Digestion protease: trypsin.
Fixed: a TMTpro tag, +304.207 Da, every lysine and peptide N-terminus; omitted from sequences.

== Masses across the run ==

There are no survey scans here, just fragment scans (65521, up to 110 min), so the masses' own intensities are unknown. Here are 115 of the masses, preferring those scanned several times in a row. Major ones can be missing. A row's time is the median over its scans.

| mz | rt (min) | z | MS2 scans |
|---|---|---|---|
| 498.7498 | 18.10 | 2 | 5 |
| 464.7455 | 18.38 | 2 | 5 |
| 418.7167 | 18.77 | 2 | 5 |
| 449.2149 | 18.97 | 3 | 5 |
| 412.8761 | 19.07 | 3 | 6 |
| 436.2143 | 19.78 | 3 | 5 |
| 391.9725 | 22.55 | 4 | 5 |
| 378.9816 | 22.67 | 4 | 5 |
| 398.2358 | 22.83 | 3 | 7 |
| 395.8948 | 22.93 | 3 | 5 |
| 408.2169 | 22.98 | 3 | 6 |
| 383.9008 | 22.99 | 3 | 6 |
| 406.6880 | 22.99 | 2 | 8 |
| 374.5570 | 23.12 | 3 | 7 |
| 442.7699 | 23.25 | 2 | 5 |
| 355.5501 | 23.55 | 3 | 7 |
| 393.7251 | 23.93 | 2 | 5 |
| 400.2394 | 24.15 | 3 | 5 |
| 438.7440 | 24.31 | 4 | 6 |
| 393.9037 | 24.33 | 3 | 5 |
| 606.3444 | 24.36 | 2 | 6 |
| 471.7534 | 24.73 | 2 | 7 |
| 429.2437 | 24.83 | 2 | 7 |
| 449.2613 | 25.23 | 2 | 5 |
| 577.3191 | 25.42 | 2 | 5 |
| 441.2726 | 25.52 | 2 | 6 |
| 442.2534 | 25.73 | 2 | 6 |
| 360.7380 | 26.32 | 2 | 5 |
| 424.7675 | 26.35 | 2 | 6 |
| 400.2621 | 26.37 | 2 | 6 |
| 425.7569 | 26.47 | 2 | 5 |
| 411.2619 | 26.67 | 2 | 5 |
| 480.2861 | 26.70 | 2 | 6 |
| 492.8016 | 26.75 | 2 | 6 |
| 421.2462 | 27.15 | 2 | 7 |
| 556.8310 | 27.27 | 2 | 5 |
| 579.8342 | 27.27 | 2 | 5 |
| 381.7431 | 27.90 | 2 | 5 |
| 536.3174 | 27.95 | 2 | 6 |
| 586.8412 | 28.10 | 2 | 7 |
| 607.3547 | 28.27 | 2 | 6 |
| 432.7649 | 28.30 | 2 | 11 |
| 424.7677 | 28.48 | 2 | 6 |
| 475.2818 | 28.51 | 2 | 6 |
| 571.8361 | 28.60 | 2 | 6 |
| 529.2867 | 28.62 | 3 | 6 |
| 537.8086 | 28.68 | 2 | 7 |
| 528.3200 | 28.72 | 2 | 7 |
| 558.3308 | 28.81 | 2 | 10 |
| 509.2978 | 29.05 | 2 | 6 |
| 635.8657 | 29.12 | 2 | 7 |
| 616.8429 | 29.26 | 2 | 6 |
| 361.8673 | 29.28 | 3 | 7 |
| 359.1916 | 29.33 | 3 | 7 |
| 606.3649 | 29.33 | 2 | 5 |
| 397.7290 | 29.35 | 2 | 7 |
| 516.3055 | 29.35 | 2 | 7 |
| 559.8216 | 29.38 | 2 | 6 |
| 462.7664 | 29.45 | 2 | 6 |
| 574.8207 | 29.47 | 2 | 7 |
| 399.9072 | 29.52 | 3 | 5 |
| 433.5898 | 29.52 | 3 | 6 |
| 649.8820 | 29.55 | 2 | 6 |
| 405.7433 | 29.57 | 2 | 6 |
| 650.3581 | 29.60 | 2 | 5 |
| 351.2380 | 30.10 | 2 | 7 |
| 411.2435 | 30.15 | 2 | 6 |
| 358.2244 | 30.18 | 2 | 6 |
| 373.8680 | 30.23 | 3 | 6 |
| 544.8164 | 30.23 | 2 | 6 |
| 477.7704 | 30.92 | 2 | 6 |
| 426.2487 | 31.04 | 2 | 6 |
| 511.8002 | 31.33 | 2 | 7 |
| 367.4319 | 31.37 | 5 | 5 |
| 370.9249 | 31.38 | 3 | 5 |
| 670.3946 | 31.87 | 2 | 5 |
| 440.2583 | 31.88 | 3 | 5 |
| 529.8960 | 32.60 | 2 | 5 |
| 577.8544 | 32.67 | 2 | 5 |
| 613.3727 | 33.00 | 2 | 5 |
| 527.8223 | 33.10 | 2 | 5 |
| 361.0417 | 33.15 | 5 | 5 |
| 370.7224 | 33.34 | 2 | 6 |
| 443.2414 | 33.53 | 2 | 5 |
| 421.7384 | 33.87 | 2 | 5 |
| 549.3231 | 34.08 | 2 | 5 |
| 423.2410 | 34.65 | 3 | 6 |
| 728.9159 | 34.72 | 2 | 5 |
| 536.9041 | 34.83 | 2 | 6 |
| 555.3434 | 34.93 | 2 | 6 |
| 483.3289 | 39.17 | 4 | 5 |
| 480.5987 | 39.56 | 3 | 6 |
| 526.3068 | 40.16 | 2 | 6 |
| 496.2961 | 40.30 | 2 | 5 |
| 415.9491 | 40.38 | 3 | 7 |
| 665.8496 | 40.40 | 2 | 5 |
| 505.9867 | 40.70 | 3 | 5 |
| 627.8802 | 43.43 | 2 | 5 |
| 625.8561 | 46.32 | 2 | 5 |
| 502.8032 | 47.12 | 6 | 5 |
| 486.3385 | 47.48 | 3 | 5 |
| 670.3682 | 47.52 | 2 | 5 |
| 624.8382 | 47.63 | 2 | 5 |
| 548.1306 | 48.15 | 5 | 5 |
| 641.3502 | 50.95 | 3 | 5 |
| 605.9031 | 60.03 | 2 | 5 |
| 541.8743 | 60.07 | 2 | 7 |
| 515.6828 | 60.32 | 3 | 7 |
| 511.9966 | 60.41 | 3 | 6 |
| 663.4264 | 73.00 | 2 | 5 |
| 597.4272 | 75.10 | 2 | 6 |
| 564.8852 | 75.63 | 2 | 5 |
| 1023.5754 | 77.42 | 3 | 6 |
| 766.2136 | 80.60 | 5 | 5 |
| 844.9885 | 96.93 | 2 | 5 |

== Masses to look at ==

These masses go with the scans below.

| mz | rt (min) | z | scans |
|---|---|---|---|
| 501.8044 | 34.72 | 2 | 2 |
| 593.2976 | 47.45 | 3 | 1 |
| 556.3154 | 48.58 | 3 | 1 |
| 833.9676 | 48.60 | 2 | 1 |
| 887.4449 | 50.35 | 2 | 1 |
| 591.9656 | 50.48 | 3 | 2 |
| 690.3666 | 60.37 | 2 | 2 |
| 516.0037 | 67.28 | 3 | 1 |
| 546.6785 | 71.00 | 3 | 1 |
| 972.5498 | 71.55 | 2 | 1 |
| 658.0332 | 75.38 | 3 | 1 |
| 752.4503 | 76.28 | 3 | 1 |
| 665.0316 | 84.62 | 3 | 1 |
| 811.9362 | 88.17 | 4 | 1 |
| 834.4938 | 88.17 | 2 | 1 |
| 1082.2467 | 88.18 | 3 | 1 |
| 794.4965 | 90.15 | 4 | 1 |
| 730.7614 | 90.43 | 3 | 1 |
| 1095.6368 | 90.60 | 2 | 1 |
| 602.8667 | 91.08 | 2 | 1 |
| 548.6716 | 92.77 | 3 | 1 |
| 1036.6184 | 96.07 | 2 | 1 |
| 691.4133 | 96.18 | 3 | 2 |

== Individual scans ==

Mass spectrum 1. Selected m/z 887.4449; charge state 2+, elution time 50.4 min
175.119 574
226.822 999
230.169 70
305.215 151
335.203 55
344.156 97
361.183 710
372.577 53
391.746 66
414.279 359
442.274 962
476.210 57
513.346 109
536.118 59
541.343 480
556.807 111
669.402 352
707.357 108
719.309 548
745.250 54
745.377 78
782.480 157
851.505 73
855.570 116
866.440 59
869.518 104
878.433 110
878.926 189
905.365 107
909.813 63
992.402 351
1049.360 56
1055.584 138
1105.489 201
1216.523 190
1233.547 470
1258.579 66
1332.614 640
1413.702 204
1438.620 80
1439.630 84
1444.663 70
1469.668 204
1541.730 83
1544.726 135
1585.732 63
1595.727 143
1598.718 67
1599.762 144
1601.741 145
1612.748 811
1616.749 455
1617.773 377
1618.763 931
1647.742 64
Fragment assignments: 175.119 is y_1; 305.215 is intact tag; 344.156 is y_3-NH3; 361.183 is y_3; 414.279 is a_1; 442.274 is b_1; 476.210 is y_4; 513.346 is a_2; 541.343 is b_2; 556.807 is b_8++; 669.402 is b_3; 707.357 is b_10++; 719.309 is y_6; 782.480 is b_4; 851.505 is b_5-H2O; 869.518 is b_5; 878.433 is precursor-H2O++; 878.926 is precursor-NH3++; 905.365 is y_8; 992.402 is y_9; 1055.584 is b_7; 1105.489 is y_10; 1216.523 is y_11-NH3; 1233.547 is y_11; 1332.614 is y_12; 1413.702 is b_10; 1599.762 is b_12
First choice: HVQLSGEGWDADR
Est. probability: 0.99

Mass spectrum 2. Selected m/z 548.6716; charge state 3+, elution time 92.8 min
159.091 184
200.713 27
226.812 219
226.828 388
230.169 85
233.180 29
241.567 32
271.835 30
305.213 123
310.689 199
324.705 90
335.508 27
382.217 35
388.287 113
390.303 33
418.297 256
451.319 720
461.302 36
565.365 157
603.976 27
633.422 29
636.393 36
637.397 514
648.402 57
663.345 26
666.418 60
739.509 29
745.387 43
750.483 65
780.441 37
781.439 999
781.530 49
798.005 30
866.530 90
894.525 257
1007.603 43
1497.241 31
Fragment assignments: 159.091 is imm(W); 305.213 is intact tag; 310.689 is y_2-NH3++; 390.303 is a_1; 418.297 is b_1; 451.319 is y_1; 565.365 is b_2; 637.397 is y_2; 648.402 is b_3-H2O; 666.418 is b_3; 750.483 is y_3; 781.439 is b_4; 866.530 is a_5; 894.525 is b_5; 1007.603 is b_6
First choice: LFTDLLWK
Est. probability: 0.99

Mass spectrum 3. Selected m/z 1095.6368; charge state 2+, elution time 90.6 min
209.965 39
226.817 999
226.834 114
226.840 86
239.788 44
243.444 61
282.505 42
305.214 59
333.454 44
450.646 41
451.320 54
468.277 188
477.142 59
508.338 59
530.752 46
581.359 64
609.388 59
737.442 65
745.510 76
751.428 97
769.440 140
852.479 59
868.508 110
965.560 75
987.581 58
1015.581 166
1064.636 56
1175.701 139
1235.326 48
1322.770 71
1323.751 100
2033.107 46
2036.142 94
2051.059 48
Fragment assignments: 305.214 is intact tag; 451.320 is y_1; 468.277 is b_1; 508.338 is y_2; 581.359 is b_2; 609.388 is y_3; 737.442 is y_4; 751.428 is b_4-H2O; 769.440 is b_4; 852.479 is y_5; 868.508 is b_5; 965.560 is y_6; 987.581 is a_6; 1015.581 is b_6; 1175.701 is y_8; 1322.770 is y_9
First choice: YLSTVFPILDQTGK
Est. probability: 0.99

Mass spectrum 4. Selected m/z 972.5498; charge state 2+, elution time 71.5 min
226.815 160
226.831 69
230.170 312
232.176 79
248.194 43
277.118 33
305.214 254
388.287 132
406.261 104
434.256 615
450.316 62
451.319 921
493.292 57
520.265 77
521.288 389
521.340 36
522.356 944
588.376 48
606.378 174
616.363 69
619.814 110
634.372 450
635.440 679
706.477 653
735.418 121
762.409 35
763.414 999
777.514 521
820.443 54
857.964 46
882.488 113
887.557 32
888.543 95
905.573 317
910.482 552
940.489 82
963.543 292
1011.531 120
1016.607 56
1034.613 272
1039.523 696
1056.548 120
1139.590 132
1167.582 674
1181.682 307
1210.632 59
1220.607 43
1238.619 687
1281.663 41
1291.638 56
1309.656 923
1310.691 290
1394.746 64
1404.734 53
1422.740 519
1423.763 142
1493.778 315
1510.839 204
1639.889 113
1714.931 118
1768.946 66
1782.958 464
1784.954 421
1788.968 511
Fragment assignments: 277.118 is int EF; 305.214 is intact tag; 406.261 is a_1; 434.256 is b_1; 451.319 is y_1; 493.292 is a_2; 521.288 is b_2; 522.356 is y_2; 606.378 is a_3; 616.363 is b_3-H2O; 634.372 is b_3; 635.440 is y_3; 706.477 is y_4; 735.418 is a_4; 763.414 is b_4; 777.514 is y_5; 882.488 is a_5; 888.543 is y_6-NH3; 905.573 is y_6; 910.482 is b_5; 963.543 is precursor-H2O++; 1011.531 is a_6; 1016.607 is y_7-H2O; 1034.613 is y_7; 1039.523 is b_6; 1139.590 is a_7; 1167.582 is b_7; 1181.682 is y_8; 1210.632 is a_8; 1220.607 is b_8-H2O; 1238.619 is b_8; 1281.663 is a_9; 1291.638 is b_9-H2O; 1309.656 is b_9; 1394.746 is a_10; 1404.734 is b_10-H2O; 1422.740 is b_10; 1493.778 is b_11; 1510.839 is y_11
First choice: ESLEFEQAALAK
Est. probability: 0.99

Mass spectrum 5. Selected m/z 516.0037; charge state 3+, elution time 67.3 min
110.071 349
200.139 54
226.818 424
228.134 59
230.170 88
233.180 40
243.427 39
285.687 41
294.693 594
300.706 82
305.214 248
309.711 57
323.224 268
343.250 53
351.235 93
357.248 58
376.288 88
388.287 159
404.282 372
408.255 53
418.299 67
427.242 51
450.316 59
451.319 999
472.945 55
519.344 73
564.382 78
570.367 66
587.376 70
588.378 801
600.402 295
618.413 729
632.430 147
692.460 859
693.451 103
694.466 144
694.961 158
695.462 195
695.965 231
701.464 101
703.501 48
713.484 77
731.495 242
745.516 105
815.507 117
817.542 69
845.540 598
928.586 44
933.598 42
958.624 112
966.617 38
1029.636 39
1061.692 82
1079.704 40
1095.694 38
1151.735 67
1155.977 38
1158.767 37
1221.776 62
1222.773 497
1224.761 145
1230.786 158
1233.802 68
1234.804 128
Fragment assignments: 110.071 is imm(H); 200.139 is int IN-CO; 228.134 is int IN; 294.693 is y_2++; 305.214 is intact tag; 351.235 is y_3++; 376.288 is a_1; 404.282 is b_1; 408.255 is y_4++; 451.319 is y_1; 570.367 is y_2-H2O; 588.378 is y_2; 600.402 is b_3-H2O; 618.413 is b_3; 701.464 is y_3; 703.501 is a_4; 713.484 is b_4-H2O; 731.495 is b_4; 815.507 is y_4; 817.542 is a_5; 845.540 is b_5; 928.586 is y_5; 958.624 is b_6; 1029.636 is y_6
First choice: VLTINIHK
Est. probability: 0.99

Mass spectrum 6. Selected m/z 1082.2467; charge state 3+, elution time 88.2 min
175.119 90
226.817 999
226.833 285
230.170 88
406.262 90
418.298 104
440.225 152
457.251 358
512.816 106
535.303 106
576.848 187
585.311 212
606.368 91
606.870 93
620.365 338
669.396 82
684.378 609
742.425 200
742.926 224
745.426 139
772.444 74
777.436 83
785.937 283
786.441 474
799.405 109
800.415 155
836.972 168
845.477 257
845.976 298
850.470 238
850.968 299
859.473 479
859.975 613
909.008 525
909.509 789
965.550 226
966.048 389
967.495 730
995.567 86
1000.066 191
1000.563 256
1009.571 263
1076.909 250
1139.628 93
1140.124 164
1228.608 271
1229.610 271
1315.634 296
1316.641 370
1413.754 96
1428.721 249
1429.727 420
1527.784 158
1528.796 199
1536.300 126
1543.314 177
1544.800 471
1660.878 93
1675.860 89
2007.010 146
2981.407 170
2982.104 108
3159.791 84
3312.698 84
Fragment assignments: 175.119 is y_1; 406.262 is b_1; 440.225 is y_4-NH3; 457.251 is y_4; 512.816 is b_4++; 535.303 is b_2; 576.848 is b_5++; 585.311 is y_5; 620.365 is b_6++; 684.378 is y_6; 742.425 is b_8++; 742.926 is b_8++ iso1; 785.937 is b_9++; 786.441 is b_9++ iso1; 799.405 is y_7; 850.470 is b_10-H2O++; 850.968 is b_10-H2O++ iso1; 859.473 is b_10++; 859.975 is b_10++ iso1; 909.008 is b_11++; 909.509 is b_11++ iso1; 965.550 is b_12++; 966.048 is b_12++ iso1; 967.495 is y_9; 1000.066 is b_13-H2O++; 1000.563 is b_13-H2O++ iso1; 1139.628 is b_15++; 1140.124 is b_15++ iso1; 1228.608 is y_11; 1229.610 is y_11 iso1; 1315.634 is y_12; 1316.641 is y_12 iso1; 1428.721 is y_13; 1429.727 is y_13 iso1; 1527.784 is y_14; 1528.796 is y_14 iso1
First choice: TEGKQSPFSFVLSFNPADVQPNAR
Est. probability: 0.99

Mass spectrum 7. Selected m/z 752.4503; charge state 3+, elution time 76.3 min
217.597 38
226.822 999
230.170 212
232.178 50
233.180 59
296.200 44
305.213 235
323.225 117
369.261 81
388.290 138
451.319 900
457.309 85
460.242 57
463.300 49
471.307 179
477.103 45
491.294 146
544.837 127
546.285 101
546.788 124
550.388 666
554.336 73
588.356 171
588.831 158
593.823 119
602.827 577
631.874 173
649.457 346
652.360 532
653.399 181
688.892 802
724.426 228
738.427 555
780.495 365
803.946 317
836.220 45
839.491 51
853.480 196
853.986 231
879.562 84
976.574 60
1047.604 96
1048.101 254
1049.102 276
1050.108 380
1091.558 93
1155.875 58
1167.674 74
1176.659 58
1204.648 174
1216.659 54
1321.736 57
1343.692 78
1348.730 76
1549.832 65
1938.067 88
Fragment assignments: 305.213 is intact tag; 369.261 is b_1++; 451.319 is y_1; 471.307 is b_3++; 544.837 is b_4++; 550.388 is y_2; 588.356 is b_5++; 631.874 is b_6++; 649.457 is y_3; 688.892 is b_7++; 738.427 is b_8++; 780.495 is y_4; 803.946 is b_9++; 853.480 is b_10++; 853.986 is b_10++ iso1; 879.562 is y_5; 976.574 is y_6-NH3; 1167.674 is y_8
First choice: KGFFSSNVMVVK
Est. probability: 0.99

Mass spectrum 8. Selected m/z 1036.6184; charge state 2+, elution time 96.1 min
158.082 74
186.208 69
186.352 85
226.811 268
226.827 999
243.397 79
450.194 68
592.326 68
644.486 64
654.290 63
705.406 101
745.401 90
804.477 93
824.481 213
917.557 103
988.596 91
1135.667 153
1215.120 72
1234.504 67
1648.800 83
Fragment assignments: 592.326 is b_3; 705.406 is b_4; 804.477 is b_5; 824.481 is y_4; 917.557 is b_6; 988.596 is b_7; 1135.667 is b_8
First choice: ATDLVLAFLPFEK
Est. probability: 0.99

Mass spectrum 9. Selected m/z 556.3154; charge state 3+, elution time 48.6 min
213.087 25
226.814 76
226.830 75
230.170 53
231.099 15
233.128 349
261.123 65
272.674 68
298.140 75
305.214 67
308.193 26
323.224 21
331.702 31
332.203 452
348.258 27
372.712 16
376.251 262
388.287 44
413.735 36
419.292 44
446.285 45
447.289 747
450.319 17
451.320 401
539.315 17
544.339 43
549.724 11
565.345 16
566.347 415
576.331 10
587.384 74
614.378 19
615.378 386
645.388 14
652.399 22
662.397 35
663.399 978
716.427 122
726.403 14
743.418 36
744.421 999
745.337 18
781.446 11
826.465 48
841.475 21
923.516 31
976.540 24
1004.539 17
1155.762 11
Fragment assignments: 213.087 is int PD; 233.128 is int PY-CO; 261.123 is int PY; 298.140 is int PAE; 305.214 is intact tag; 332.203 is y_3++; 348.258 is a_1; 376.251 is b_1; 413.735 is y_4++; 419.292 is a_2; 447.289 is b_2; 451.320 is y_1; 544.339 is b_3; 566.347 is y_2; 587.384 is a_4; 615.378 is b_4; 645.388 is y_3-H2O; 663.399 is y_3; 716.427 is a_5; 726.403 is b_5-H2O; 744.421 is b_5; 826.465 is y_4; 841.475 is b_6; 923.516 is y_5; 976.540 is a_7; 1004.539 is b_7
First choice: AAPAEPYPDK
Est. probability: 0.99

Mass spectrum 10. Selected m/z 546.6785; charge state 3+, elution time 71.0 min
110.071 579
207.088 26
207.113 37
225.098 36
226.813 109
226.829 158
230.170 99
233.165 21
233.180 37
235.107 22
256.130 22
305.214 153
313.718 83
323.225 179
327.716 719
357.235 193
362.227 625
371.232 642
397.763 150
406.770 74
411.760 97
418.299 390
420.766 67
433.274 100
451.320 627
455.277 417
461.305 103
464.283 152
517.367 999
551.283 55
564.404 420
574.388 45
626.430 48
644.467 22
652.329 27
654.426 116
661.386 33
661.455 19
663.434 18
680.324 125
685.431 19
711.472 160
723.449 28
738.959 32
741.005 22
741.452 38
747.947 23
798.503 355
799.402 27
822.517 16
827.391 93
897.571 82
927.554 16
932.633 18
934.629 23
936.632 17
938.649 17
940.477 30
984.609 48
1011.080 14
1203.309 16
Fragment assignments: 110.071 is imm(H); 207.088 is int HS-H2O; 207.113 is int SF-CO; 225.098 is int HS; 235.107 is int SF; 305.214 is intact tag; 327.716 is b_3++; 362.227 is b_4-H2O++; 371.232 is b_4++; 411.760 is b_5-H2O++; 418.299 is b_1; 420.766 is b_5++; 451.320 is y_1; 455.277 is b_6-H2O++; 464.283 is b_6++; 517.367 is b_2; 564.404 is y_2; 626.430 is a_3; 654.426 is b_3; 711.472 is y_3; 723.449 is b_4-H2O; 741.452 is b_4; 798.503 is y_4; 822.517 is b_5-H2O; 897.571 is y_5; 927.554 is b_6; 984.609 is y_6
First choice: LVHSVSFLK
Est. probability: 0.99

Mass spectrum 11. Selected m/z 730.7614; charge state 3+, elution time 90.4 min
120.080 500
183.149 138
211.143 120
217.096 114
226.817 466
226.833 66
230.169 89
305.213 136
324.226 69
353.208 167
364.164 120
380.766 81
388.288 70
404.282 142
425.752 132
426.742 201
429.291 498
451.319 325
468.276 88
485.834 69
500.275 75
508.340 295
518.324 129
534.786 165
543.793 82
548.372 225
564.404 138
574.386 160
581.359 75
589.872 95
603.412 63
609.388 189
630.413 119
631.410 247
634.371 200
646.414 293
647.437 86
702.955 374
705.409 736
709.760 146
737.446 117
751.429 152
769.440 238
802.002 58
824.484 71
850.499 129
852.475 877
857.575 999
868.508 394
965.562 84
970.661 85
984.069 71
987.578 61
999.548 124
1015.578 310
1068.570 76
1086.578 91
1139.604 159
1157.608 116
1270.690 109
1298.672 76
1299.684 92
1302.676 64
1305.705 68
The same neutral mass as scan 3, at another charge and at about the same time. Recurring here: scan 3's b_5, b_6, y_1, y_2, y_3, y_4, y_5 and y_6.
Fragment assignments: 120.080 is imm(F); 305.213 is intact tag; 324.226 is int PIL; 426.742 is y_5++; 451.319 is y_1; 468.276 is b_1; 508.340 is y_2; 581.359 is b_2; 609.388 is y_3; 737.446 is y_4; 751.429 is b_4-H2O; 769.440 is b_4; 850.499 is b_5-H2O; 852.475 is y_5; 868.508 is b_5; 965.562 is y_6; 987.578 is a_6; 1015.578 is b_6
First choice: YLSTVFPILDQTGK
Est. probability: 0.99

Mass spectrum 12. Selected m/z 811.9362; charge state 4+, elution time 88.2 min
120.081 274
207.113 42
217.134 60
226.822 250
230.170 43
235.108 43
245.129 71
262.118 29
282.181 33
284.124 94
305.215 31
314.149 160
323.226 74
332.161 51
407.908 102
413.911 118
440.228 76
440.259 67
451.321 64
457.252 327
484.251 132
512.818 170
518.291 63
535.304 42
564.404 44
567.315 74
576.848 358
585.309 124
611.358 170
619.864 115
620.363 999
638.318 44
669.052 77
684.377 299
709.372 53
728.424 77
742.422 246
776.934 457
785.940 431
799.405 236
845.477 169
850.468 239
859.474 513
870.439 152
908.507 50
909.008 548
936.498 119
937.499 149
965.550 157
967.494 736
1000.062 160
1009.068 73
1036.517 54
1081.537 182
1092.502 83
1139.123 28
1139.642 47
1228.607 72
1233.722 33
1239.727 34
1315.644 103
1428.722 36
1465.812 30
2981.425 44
The same neutral mass as scan 6, in a different charge state and at about the same time. Shared peaks include that scan's y_4, y_5, y_6, y_7, y_9, y_11, y_12 and y_13.
Fragment assignments: 120.081 is imm(F); 207.113 is int FS-CO; 217.134 is int PF-CO; 235.108 is int FS; 245.129 is int PF; 262.118 is int FN; 284.124 is int PAD; 305.215 is intact tag; 314.149 is int SPF-H2O; 332.161 is int SPF; 440.228 is y_4-NH3; 457.252 is y_4; 484.251 is y_9++; 512.818 is b_4++; 535.304 is b_2; 576.848 is b_5++; 585.309 is y_5; 611.358 is b_6-H2O++; 620.363 is b_6++; 684.377 is y_6; 742.422 is b_8++; 776.934 is b_9-H2O++; 785.940 is b_9++; 799.405 is y_7; 850.468 is b_10-H2O++; 859.474 is b_10++; 870.439 is y_8; 909.008 is b_11++; 965.550 is b_12++; 967.494 is y_9; 1000.062 is b_13-H2O++; 1009.068 is b_13++; 1081.537 is y_10; 1228.607 is y_11; 1239.727 is b_6; 1315.644 is y_12; 1428.722 is y_13
First choice: TEGKQSPFSFVLSFNPADVQPNAR
Est. probability: 0.99

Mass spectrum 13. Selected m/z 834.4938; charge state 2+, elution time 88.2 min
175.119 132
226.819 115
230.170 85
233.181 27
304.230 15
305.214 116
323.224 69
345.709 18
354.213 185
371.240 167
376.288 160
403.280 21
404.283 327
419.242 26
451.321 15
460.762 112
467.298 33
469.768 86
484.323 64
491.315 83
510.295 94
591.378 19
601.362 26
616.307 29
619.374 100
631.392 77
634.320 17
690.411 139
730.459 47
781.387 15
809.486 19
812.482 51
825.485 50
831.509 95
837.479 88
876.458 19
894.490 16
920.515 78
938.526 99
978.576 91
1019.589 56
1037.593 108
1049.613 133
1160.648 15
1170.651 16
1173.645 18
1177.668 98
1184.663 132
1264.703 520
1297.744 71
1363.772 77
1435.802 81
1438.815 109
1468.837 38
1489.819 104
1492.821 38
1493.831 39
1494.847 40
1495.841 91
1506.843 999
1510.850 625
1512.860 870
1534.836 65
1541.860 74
Fragment assignments: 175.119 is y_1; 305.214 is intact tag; 354.213 is y_3-NH3; 371.240 is y_3; 376.288 is a_1; 404.283 is b_1; 467.298 is y_4-NH3; 484.323 is y_4; 491.315 is b_2; 591.378 is a_3; 601.362 is b_3-H2O; 619.374 is b_3; 631.392 is y_5; 690.411 is b_4; 730.459 is y_6; 809.486 is a_5; 825.485 is precursor-H2O++; 831.509 is y_7; 837.479 is b_5; 920.515 is b_6-H2O; 938.526 is b_6; 978.576 is y_8; 1019.589 is b_7-H2O; 1037.593 is b_7; 1049.613 is y_9; 1160.648 is y_10-NH3; 1177.668 is y_10; 1184.663 is b_8; 1264.703 is y_11; 1297.744 is b_9
First choice: VSQAFTVFLPVR
Est. probability: 0.99

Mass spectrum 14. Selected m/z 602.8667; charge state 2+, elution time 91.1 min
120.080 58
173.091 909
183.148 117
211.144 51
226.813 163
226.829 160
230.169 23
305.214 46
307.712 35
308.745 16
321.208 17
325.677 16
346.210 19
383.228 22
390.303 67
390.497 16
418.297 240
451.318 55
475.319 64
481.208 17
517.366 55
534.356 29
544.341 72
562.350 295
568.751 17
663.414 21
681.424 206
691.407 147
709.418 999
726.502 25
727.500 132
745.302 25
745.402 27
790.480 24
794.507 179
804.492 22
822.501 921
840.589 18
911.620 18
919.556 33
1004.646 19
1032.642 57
Fragment assignments: 120.080 is imm(F); 173.091 is y_2; 183.148 is int IP-CO; 211.144 is int IP; 305.214 is intact tag; 383.228 is y_4; 390.303 is a_1; 418.297 is b_1; 475.319 is b_2; 534.356 is a_3; 544.341 is b_3-H2O; 562.350 is b_3; 681.424 is a_4; 691.407 is b_4-H2O; 709.418 is b_4; 794.507 is a_5; 804.492 is b_5-H2O; 822.501 is b_5; 919.556 is b_6; 1004.646 is a_7; 1032.642 is b_7
First choice: IGSFIPIPG
Est. probability: 0.99

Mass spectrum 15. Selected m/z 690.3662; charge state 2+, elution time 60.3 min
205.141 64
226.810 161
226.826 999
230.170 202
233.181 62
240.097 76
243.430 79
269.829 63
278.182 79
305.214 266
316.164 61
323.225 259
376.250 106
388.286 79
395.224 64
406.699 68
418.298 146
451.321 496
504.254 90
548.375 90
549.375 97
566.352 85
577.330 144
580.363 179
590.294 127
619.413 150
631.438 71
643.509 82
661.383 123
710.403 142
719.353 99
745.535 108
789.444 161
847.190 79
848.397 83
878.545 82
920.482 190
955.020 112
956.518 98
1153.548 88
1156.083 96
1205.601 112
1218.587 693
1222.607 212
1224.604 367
Fragment assignments: 305.214 is intact tag; 661.383 is b_3; 719.353 is y_6; 789.444 is b_4; 848.397 is y_7; 920.482 is b_5; 1205.601 is b_8
First choice: NLEQMVADR
Est. probability: 0.90

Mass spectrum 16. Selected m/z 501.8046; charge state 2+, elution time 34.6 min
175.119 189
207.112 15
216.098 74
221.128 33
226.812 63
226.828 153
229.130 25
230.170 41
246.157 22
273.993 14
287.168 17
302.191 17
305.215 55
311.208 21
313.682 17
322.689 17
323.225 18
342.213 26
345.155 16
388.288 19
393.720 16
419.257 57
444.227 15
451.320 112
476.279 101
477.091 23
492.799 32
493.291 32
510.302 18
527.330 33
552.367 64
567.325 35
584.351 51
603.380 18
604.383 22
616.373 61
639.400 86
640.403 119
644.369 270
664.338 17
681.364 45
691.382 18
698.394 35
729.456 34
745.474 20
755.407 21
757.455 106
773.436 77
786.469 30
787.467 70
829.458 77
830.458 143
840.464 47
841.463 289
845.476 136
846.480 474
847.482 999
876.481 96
Fragment assignments: 175.119 is y_1; 229.130 is y_2-NH3; 246.157 is y_2; 305.215 is intact tag; 342.213 is y_3-NH3; 419.257 is b_1; 476.279 is b_2; 492.799 is precursor-H2O++; 493.291 is precursor-NH3++; 510.302 is y_5-NH3; 527.330 is y_5; 567.325 is y_6-NH3; 584.351 is y_6; 616.373 is a_4; 644.369 is b_4; 729.456 is a_5; 757.455 is b_5
First choice: NGPALAR
Est. probability: 0.75

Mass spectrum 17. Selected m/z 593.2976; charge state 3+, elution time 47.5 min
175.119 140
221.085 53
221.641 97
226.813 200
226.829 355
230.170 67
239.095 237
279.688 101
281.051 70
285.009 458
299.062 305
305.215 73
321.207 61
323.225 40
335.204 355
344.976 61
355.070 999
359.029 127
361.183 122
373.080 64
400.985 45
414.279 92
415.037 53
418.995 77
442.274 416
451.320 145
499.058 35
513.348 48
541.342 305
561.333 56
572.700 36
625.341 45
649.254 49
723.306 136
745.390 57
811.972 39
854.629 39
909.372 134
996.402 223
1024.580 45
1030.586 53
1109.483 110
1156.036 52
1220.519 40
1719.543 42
Compared with scan 1, this peptide measures about 4.00 Da heavier. Shared peaks include scan 1's b_1, b_2, y_1 and y_3. Moved by the same mass: that scan's y_6 to 723.306, y_8 to 909.372, y_9 to 996.402, y_10 to 1109.483.
Fragment assignments: 175.119 is y_1; 221.641 is b_1++; 305.215 is intact tag; 335.204 is b_3++; 361.183 is y_3; 414.279 is a_1; 442.274 is b_1; 513.348 is a_2; 541.342 is b_2; 649.254 is y_5-NH3; 723.306 is y_6; 909.372 is y_8; 996.402 is y_9; 1109.483 is y_10; 1220.519 is y_11-NH3
First choice: HVQLSGEGW(+3.99)DADR
Est. probability: 0.85

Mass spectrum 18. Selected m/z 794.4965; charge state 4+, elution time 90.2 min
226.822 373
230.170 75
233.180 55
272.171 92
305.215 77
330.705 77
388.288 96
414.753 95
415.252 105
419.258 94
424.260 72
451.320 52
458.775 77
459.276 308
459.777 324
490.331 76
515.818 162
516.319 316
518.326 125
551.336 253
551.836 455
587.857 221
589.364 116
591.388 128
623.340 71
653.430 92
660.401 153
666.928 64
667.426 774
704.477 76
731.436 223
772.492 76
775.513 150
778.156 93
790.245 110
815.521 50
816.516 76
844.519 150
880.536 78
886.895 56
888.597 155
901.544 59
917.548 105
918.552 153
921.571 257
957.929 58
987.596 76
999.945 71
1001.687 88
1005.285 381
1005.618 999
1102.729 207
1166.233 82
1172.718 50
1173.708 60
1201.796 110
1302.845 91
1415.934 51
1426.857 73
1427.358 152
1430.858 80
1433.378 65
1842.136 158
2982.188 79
Fragment assignments: 272.171 is y_2; 305.215 is intact tag; 415.252 is int LTVT; 419.258 is b_1; 490.331 is a_2; 518.326 is b_2; 589.364 is b_3; 660.401 is b_4; 667.426 is b_8++; 704.477 is y_3; 731.436 is b_5; 772.492 is b_10++; 775.513 is y_4; 790.245 is precursor-NH3++++; 815.521 is y_17+++; 816.516 is y_12++; 844.519 is b_6; 880.536 is b_12++; 888.597 is y_5; 901.544 is b_7; 921.571 is y_14++; 987.596 is b_14++; 1001.687 is y_6; 1102.729 is y_7; 1166.233 is y_16++; 1201.796 is y_8; 1302.845 is y_9; 1415.934 is y_10; 1842.136 is y_14
First choice: NVAAALGKPLSELTVTILAKPR
Est. probability: 0.99

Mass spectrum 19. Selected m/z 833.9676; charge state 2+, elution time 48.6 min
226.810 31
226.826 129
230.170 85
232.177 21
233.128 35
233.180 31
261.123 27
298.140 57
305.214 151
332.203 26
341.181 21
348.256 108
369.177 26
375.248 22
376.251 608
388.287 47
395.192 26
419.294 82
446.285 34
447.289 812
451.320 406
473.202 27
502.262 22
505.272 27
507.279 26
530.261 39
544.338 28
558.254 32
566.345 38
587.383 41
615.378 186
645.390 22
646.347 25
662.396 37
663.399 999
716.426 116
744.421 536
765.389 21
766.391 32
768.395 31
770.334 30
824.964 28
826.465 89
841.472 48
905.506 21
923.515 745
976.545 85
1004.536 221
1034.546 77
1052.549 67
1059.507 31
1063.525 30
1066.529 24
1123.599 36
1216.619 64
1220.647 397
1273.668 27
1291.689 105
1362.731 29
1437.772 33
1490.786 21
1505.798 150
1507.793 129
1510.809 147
The same neutral mass as scan 9, in a different charge state and at about the same time. The peaks in common include scan 9's b_5, b_6, b_7, y_1, y_2, y_3, y_4 and y_5.
Fragment assignments: 233.128 is int PY-CO; 261.123 is int PY; 298.140 is int PAE; 305.214 is intact tag; 348.256 is a_1; 369.177 is int APAE; 376.251 is b_1; 395.192 is int PAEP; 419.294 is a_2; 447.289 is b_2; 451.320 is y_1; 473.202 is int PYPD; 544.338 is b_3; 558.254 is int PAEPY; 566.345 is y_2; 587.383 is a_4; 615.378 is b_4; 645.390 is y_3-H2O; 646.347 is y_9++; 663.399 is y_3; 716.426 is a_5; 744.421 is b_5; 824.964 is precursor-H2O++; 826.465 is y_4; 841.472 is b_6; 905.506 is y_5-H2O; 923.515 is y_5; 976.545 is a_7; 1004.536 is b_7; 1034.546 is y_6-H2O; 1052.549 is y_6; 1123.599 is y_7; 1216.619 is b_9; 1220.647 is y_8; 1273.668 is y_9-H2O; 1291.689 is y_9
First choice: AAPAEPYPDK
Est. probability: 0.99

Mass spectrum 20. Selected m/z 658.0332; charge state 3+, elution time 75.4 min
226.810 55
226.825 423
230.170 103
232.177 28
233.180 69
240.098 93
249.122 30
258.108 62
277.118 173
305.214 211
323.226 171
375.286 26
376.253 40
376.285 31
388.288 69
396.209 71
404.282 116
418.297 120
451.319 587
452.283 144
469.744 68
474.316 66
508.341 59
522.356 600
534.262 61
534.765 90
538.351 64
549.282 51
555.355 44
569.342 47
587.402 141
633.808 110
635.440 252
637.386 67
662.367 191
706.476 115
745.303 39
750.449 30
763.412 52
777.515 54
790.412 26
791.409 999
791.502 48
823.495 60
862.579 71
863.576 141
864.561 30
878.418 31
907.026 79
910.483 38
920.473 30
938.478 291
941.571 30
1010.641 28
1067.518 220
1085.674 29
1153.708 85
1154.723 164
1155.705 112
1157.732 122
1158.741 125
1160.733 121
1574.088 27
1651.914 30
Against scan 4, this peptide measures about 27.99 Da heavier. The peaks in common include scan 4's y_1, y_2, y_3, y_4 and y_5. Shifted by that mass: that scan's b_2 to 549.282, b_3 to 662.367, b_4 to 791.409, b_5 to 938.478, b_6 to 1067.518.
Fragment assignments: 240.098 is int EQ-H2O; 249.122 is int EF-CO; 258.108 is int EQ; 277.118 is int EF; 305.214 is intact tag; 451.319 is y_1; 522.356 is y_2; 549.282 is b_2; 635.440 is y_3; 662.367 is b_3; 706.476 is y_4; 763.412 is a_4; 777.515 is y_5; 791.409 is b_4; 910.483 is a_5; 920.473 is b_5-H2O; 938.478 is b_5; 1067.518 is b_6
First choice: ES(+27.99)LEFEQAALAK
Est. probability: 0.90

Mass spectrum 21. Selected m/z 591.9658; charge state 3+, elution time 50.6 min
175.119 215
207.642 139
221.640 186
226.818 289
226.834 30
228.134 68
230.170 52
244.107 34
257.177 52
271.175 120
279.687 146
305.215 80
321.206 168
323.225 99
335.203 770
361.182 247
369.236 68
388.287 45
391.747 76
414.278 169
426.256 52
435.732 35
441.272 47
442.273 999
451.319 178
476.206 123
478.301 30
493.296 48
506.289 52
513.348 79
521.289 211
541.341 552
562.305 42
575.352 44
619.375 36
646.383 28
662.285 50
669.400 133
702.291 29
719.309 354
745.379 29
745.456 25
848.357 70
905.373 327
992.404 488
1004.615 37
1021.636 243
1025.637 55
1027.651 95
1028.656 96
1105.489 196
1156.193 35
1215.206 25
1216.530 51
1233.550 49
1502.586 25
The same neutral mass as scan 1, at another charge and at about the same time. Shared peaks include scan 1's y_1, y_3, y_4, y_6, y_8, y_9, y_10 and y_11.
Fragment assignments: 175.119 is y_1; 221.640 is b_1++; 228.134 is int VQ; 244.107 is int GW; 271.175 is b_2++; 305.215 is intact tag; 335.203 is b_3++; 361.182 is y_3; 391.747 is b_4++; 414.278 is a_1; 426.256 is b_5-H2O++; 442.273 is b_1; 476.206 is y_4; 513.348 is a_2; 541.341 is b_2; 662.285 is y_5; 669.400 is b_3; 719.309 is y_6; 848.357 is y_7; 905.373 is y_8; 992.404 is y_9; 1105.489 is y_10; 1216.530 is y_11-NH3; 1233.550 is y_11
First choice: HVQLSGEGWDADR
Est. probability: 0.99

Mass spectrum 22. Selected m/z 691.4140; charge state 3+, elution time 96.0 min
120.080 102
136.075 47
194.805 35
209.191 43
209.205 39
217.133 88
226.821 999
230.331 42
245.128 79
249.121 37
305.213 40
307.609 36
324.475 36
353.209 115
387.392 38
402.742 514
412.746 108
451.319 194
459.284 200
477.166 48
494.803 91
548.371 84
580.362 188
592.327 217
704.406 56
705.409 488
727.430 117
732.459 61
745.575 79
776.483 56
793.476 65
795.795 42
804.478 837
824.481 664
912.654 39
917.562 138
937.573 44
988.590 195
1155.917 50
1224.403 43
Same neutral mass as scan 8, in a different charge state and at about the same time. Shared peaks include scan 8's b_3, b_4, b_5, b_6, b_7 and y_4.
Fragment assignments: 120.080 is imm(F); 217.133 is int PF-CO; 245.128 is int PF; 305.213 is intact tag; 412.746 is y_4++; 451.319 is y_1; 459.284 is b_2-H2O; 580.362 is y_2; 592.327 is b_3; 705.409 is b_4; 727.430 is y_3; 776.483 is a_5; 804.478 is b_5; 824.481 is y_4; 917.562 is b_6; 937.573 is y_5; 988.590 is b_7
First choice: ATDLVLAFLPFEK
Est. probability: 0.99

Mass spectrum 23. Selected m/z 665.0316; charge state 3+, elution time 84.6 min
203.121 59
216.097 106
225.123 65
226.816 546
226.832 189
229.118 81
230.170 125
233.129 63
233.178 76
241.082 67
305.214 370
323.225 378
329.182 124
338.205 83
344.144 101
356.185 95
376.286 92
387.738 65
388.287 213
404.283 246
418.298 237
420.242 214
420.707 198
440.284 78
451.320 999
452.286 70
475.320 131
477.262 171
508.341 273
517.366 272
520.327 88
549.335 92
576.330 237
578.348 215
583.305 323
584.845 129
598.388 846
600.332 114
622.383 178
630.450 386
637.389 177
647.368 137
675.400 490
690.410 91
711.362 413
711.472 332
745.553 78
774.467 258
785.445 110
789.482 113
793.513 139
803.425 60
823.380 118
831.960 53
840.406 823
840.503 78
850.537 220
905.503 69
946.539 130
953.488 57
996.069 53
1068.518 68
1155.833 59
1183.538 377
Fragment assignments: 305.214 is intact tag; 344.144 is int IDD; 420.242 is b_1; 451.320 is y_1; 583.305 is b_2; 598.388 is y_2; 711.362 is b_3; 711.472 is y_3; 793.513 is y_4-NH3; 823.380 is b_4-NH3; 840.406 is b_4; 953.488 is b_5; 1068.518 is b_6; 1183.538 is b_7
First choice: DYQEIDDVLFK
Est. probability: 0.99

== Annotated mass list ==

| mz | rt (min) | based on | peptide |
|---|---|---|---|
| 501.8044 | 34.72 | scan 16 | NGPALAR (uncertain) |
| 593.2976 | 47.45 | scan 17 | HVQLSGEGW(+3.99)DADR |
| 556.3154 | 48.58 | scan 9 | AAPAEPYPDK |
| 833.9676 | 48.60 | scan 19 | AAPAEPYPDK |
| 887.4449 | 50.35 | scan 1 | HVQLSGEGWDADR |
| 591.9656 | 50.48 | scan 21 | HVQLSGEGWDADR |
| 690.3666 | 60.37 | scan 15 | NLEQMVADR |
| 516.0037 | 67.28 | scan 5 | VLTINIHK |
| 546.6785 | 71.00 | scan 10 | LVHSVSFLK |
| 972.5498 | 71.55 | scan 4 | ESLEFEQAALAK |
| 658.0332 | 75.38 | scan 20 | ES(+27.99)LEFEQAALAK |
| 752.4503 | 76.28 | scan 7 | KGFFSSNVMVVK |
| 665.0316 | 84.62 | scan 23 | DYQEIDDVLFK |
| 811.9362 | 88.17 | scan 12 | TEGKQSPFSFVLSFNPADVQPNAR |
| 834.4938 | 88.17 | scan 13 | VSQAFTVFLPVR |
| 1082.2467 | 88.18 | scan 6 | TEGKQSPFSFVLSFNPADVQPNAR |
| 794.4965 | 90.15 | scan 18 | NVAAALGKPLSELTVTILAKPR |
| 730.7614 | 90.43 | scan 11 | YLSTVFPILDQTGK |
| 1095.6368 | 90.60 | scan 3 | YLSTVFPILDQTGK |
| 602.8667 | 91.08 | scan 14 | IGSFIPIPG |
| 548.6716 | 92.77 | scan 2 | LFTDLLWK |
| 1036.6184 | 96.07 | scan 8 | ATDLVLAFLPFEK |
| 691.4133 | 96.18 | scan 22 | ATDLVLAFLPFEK |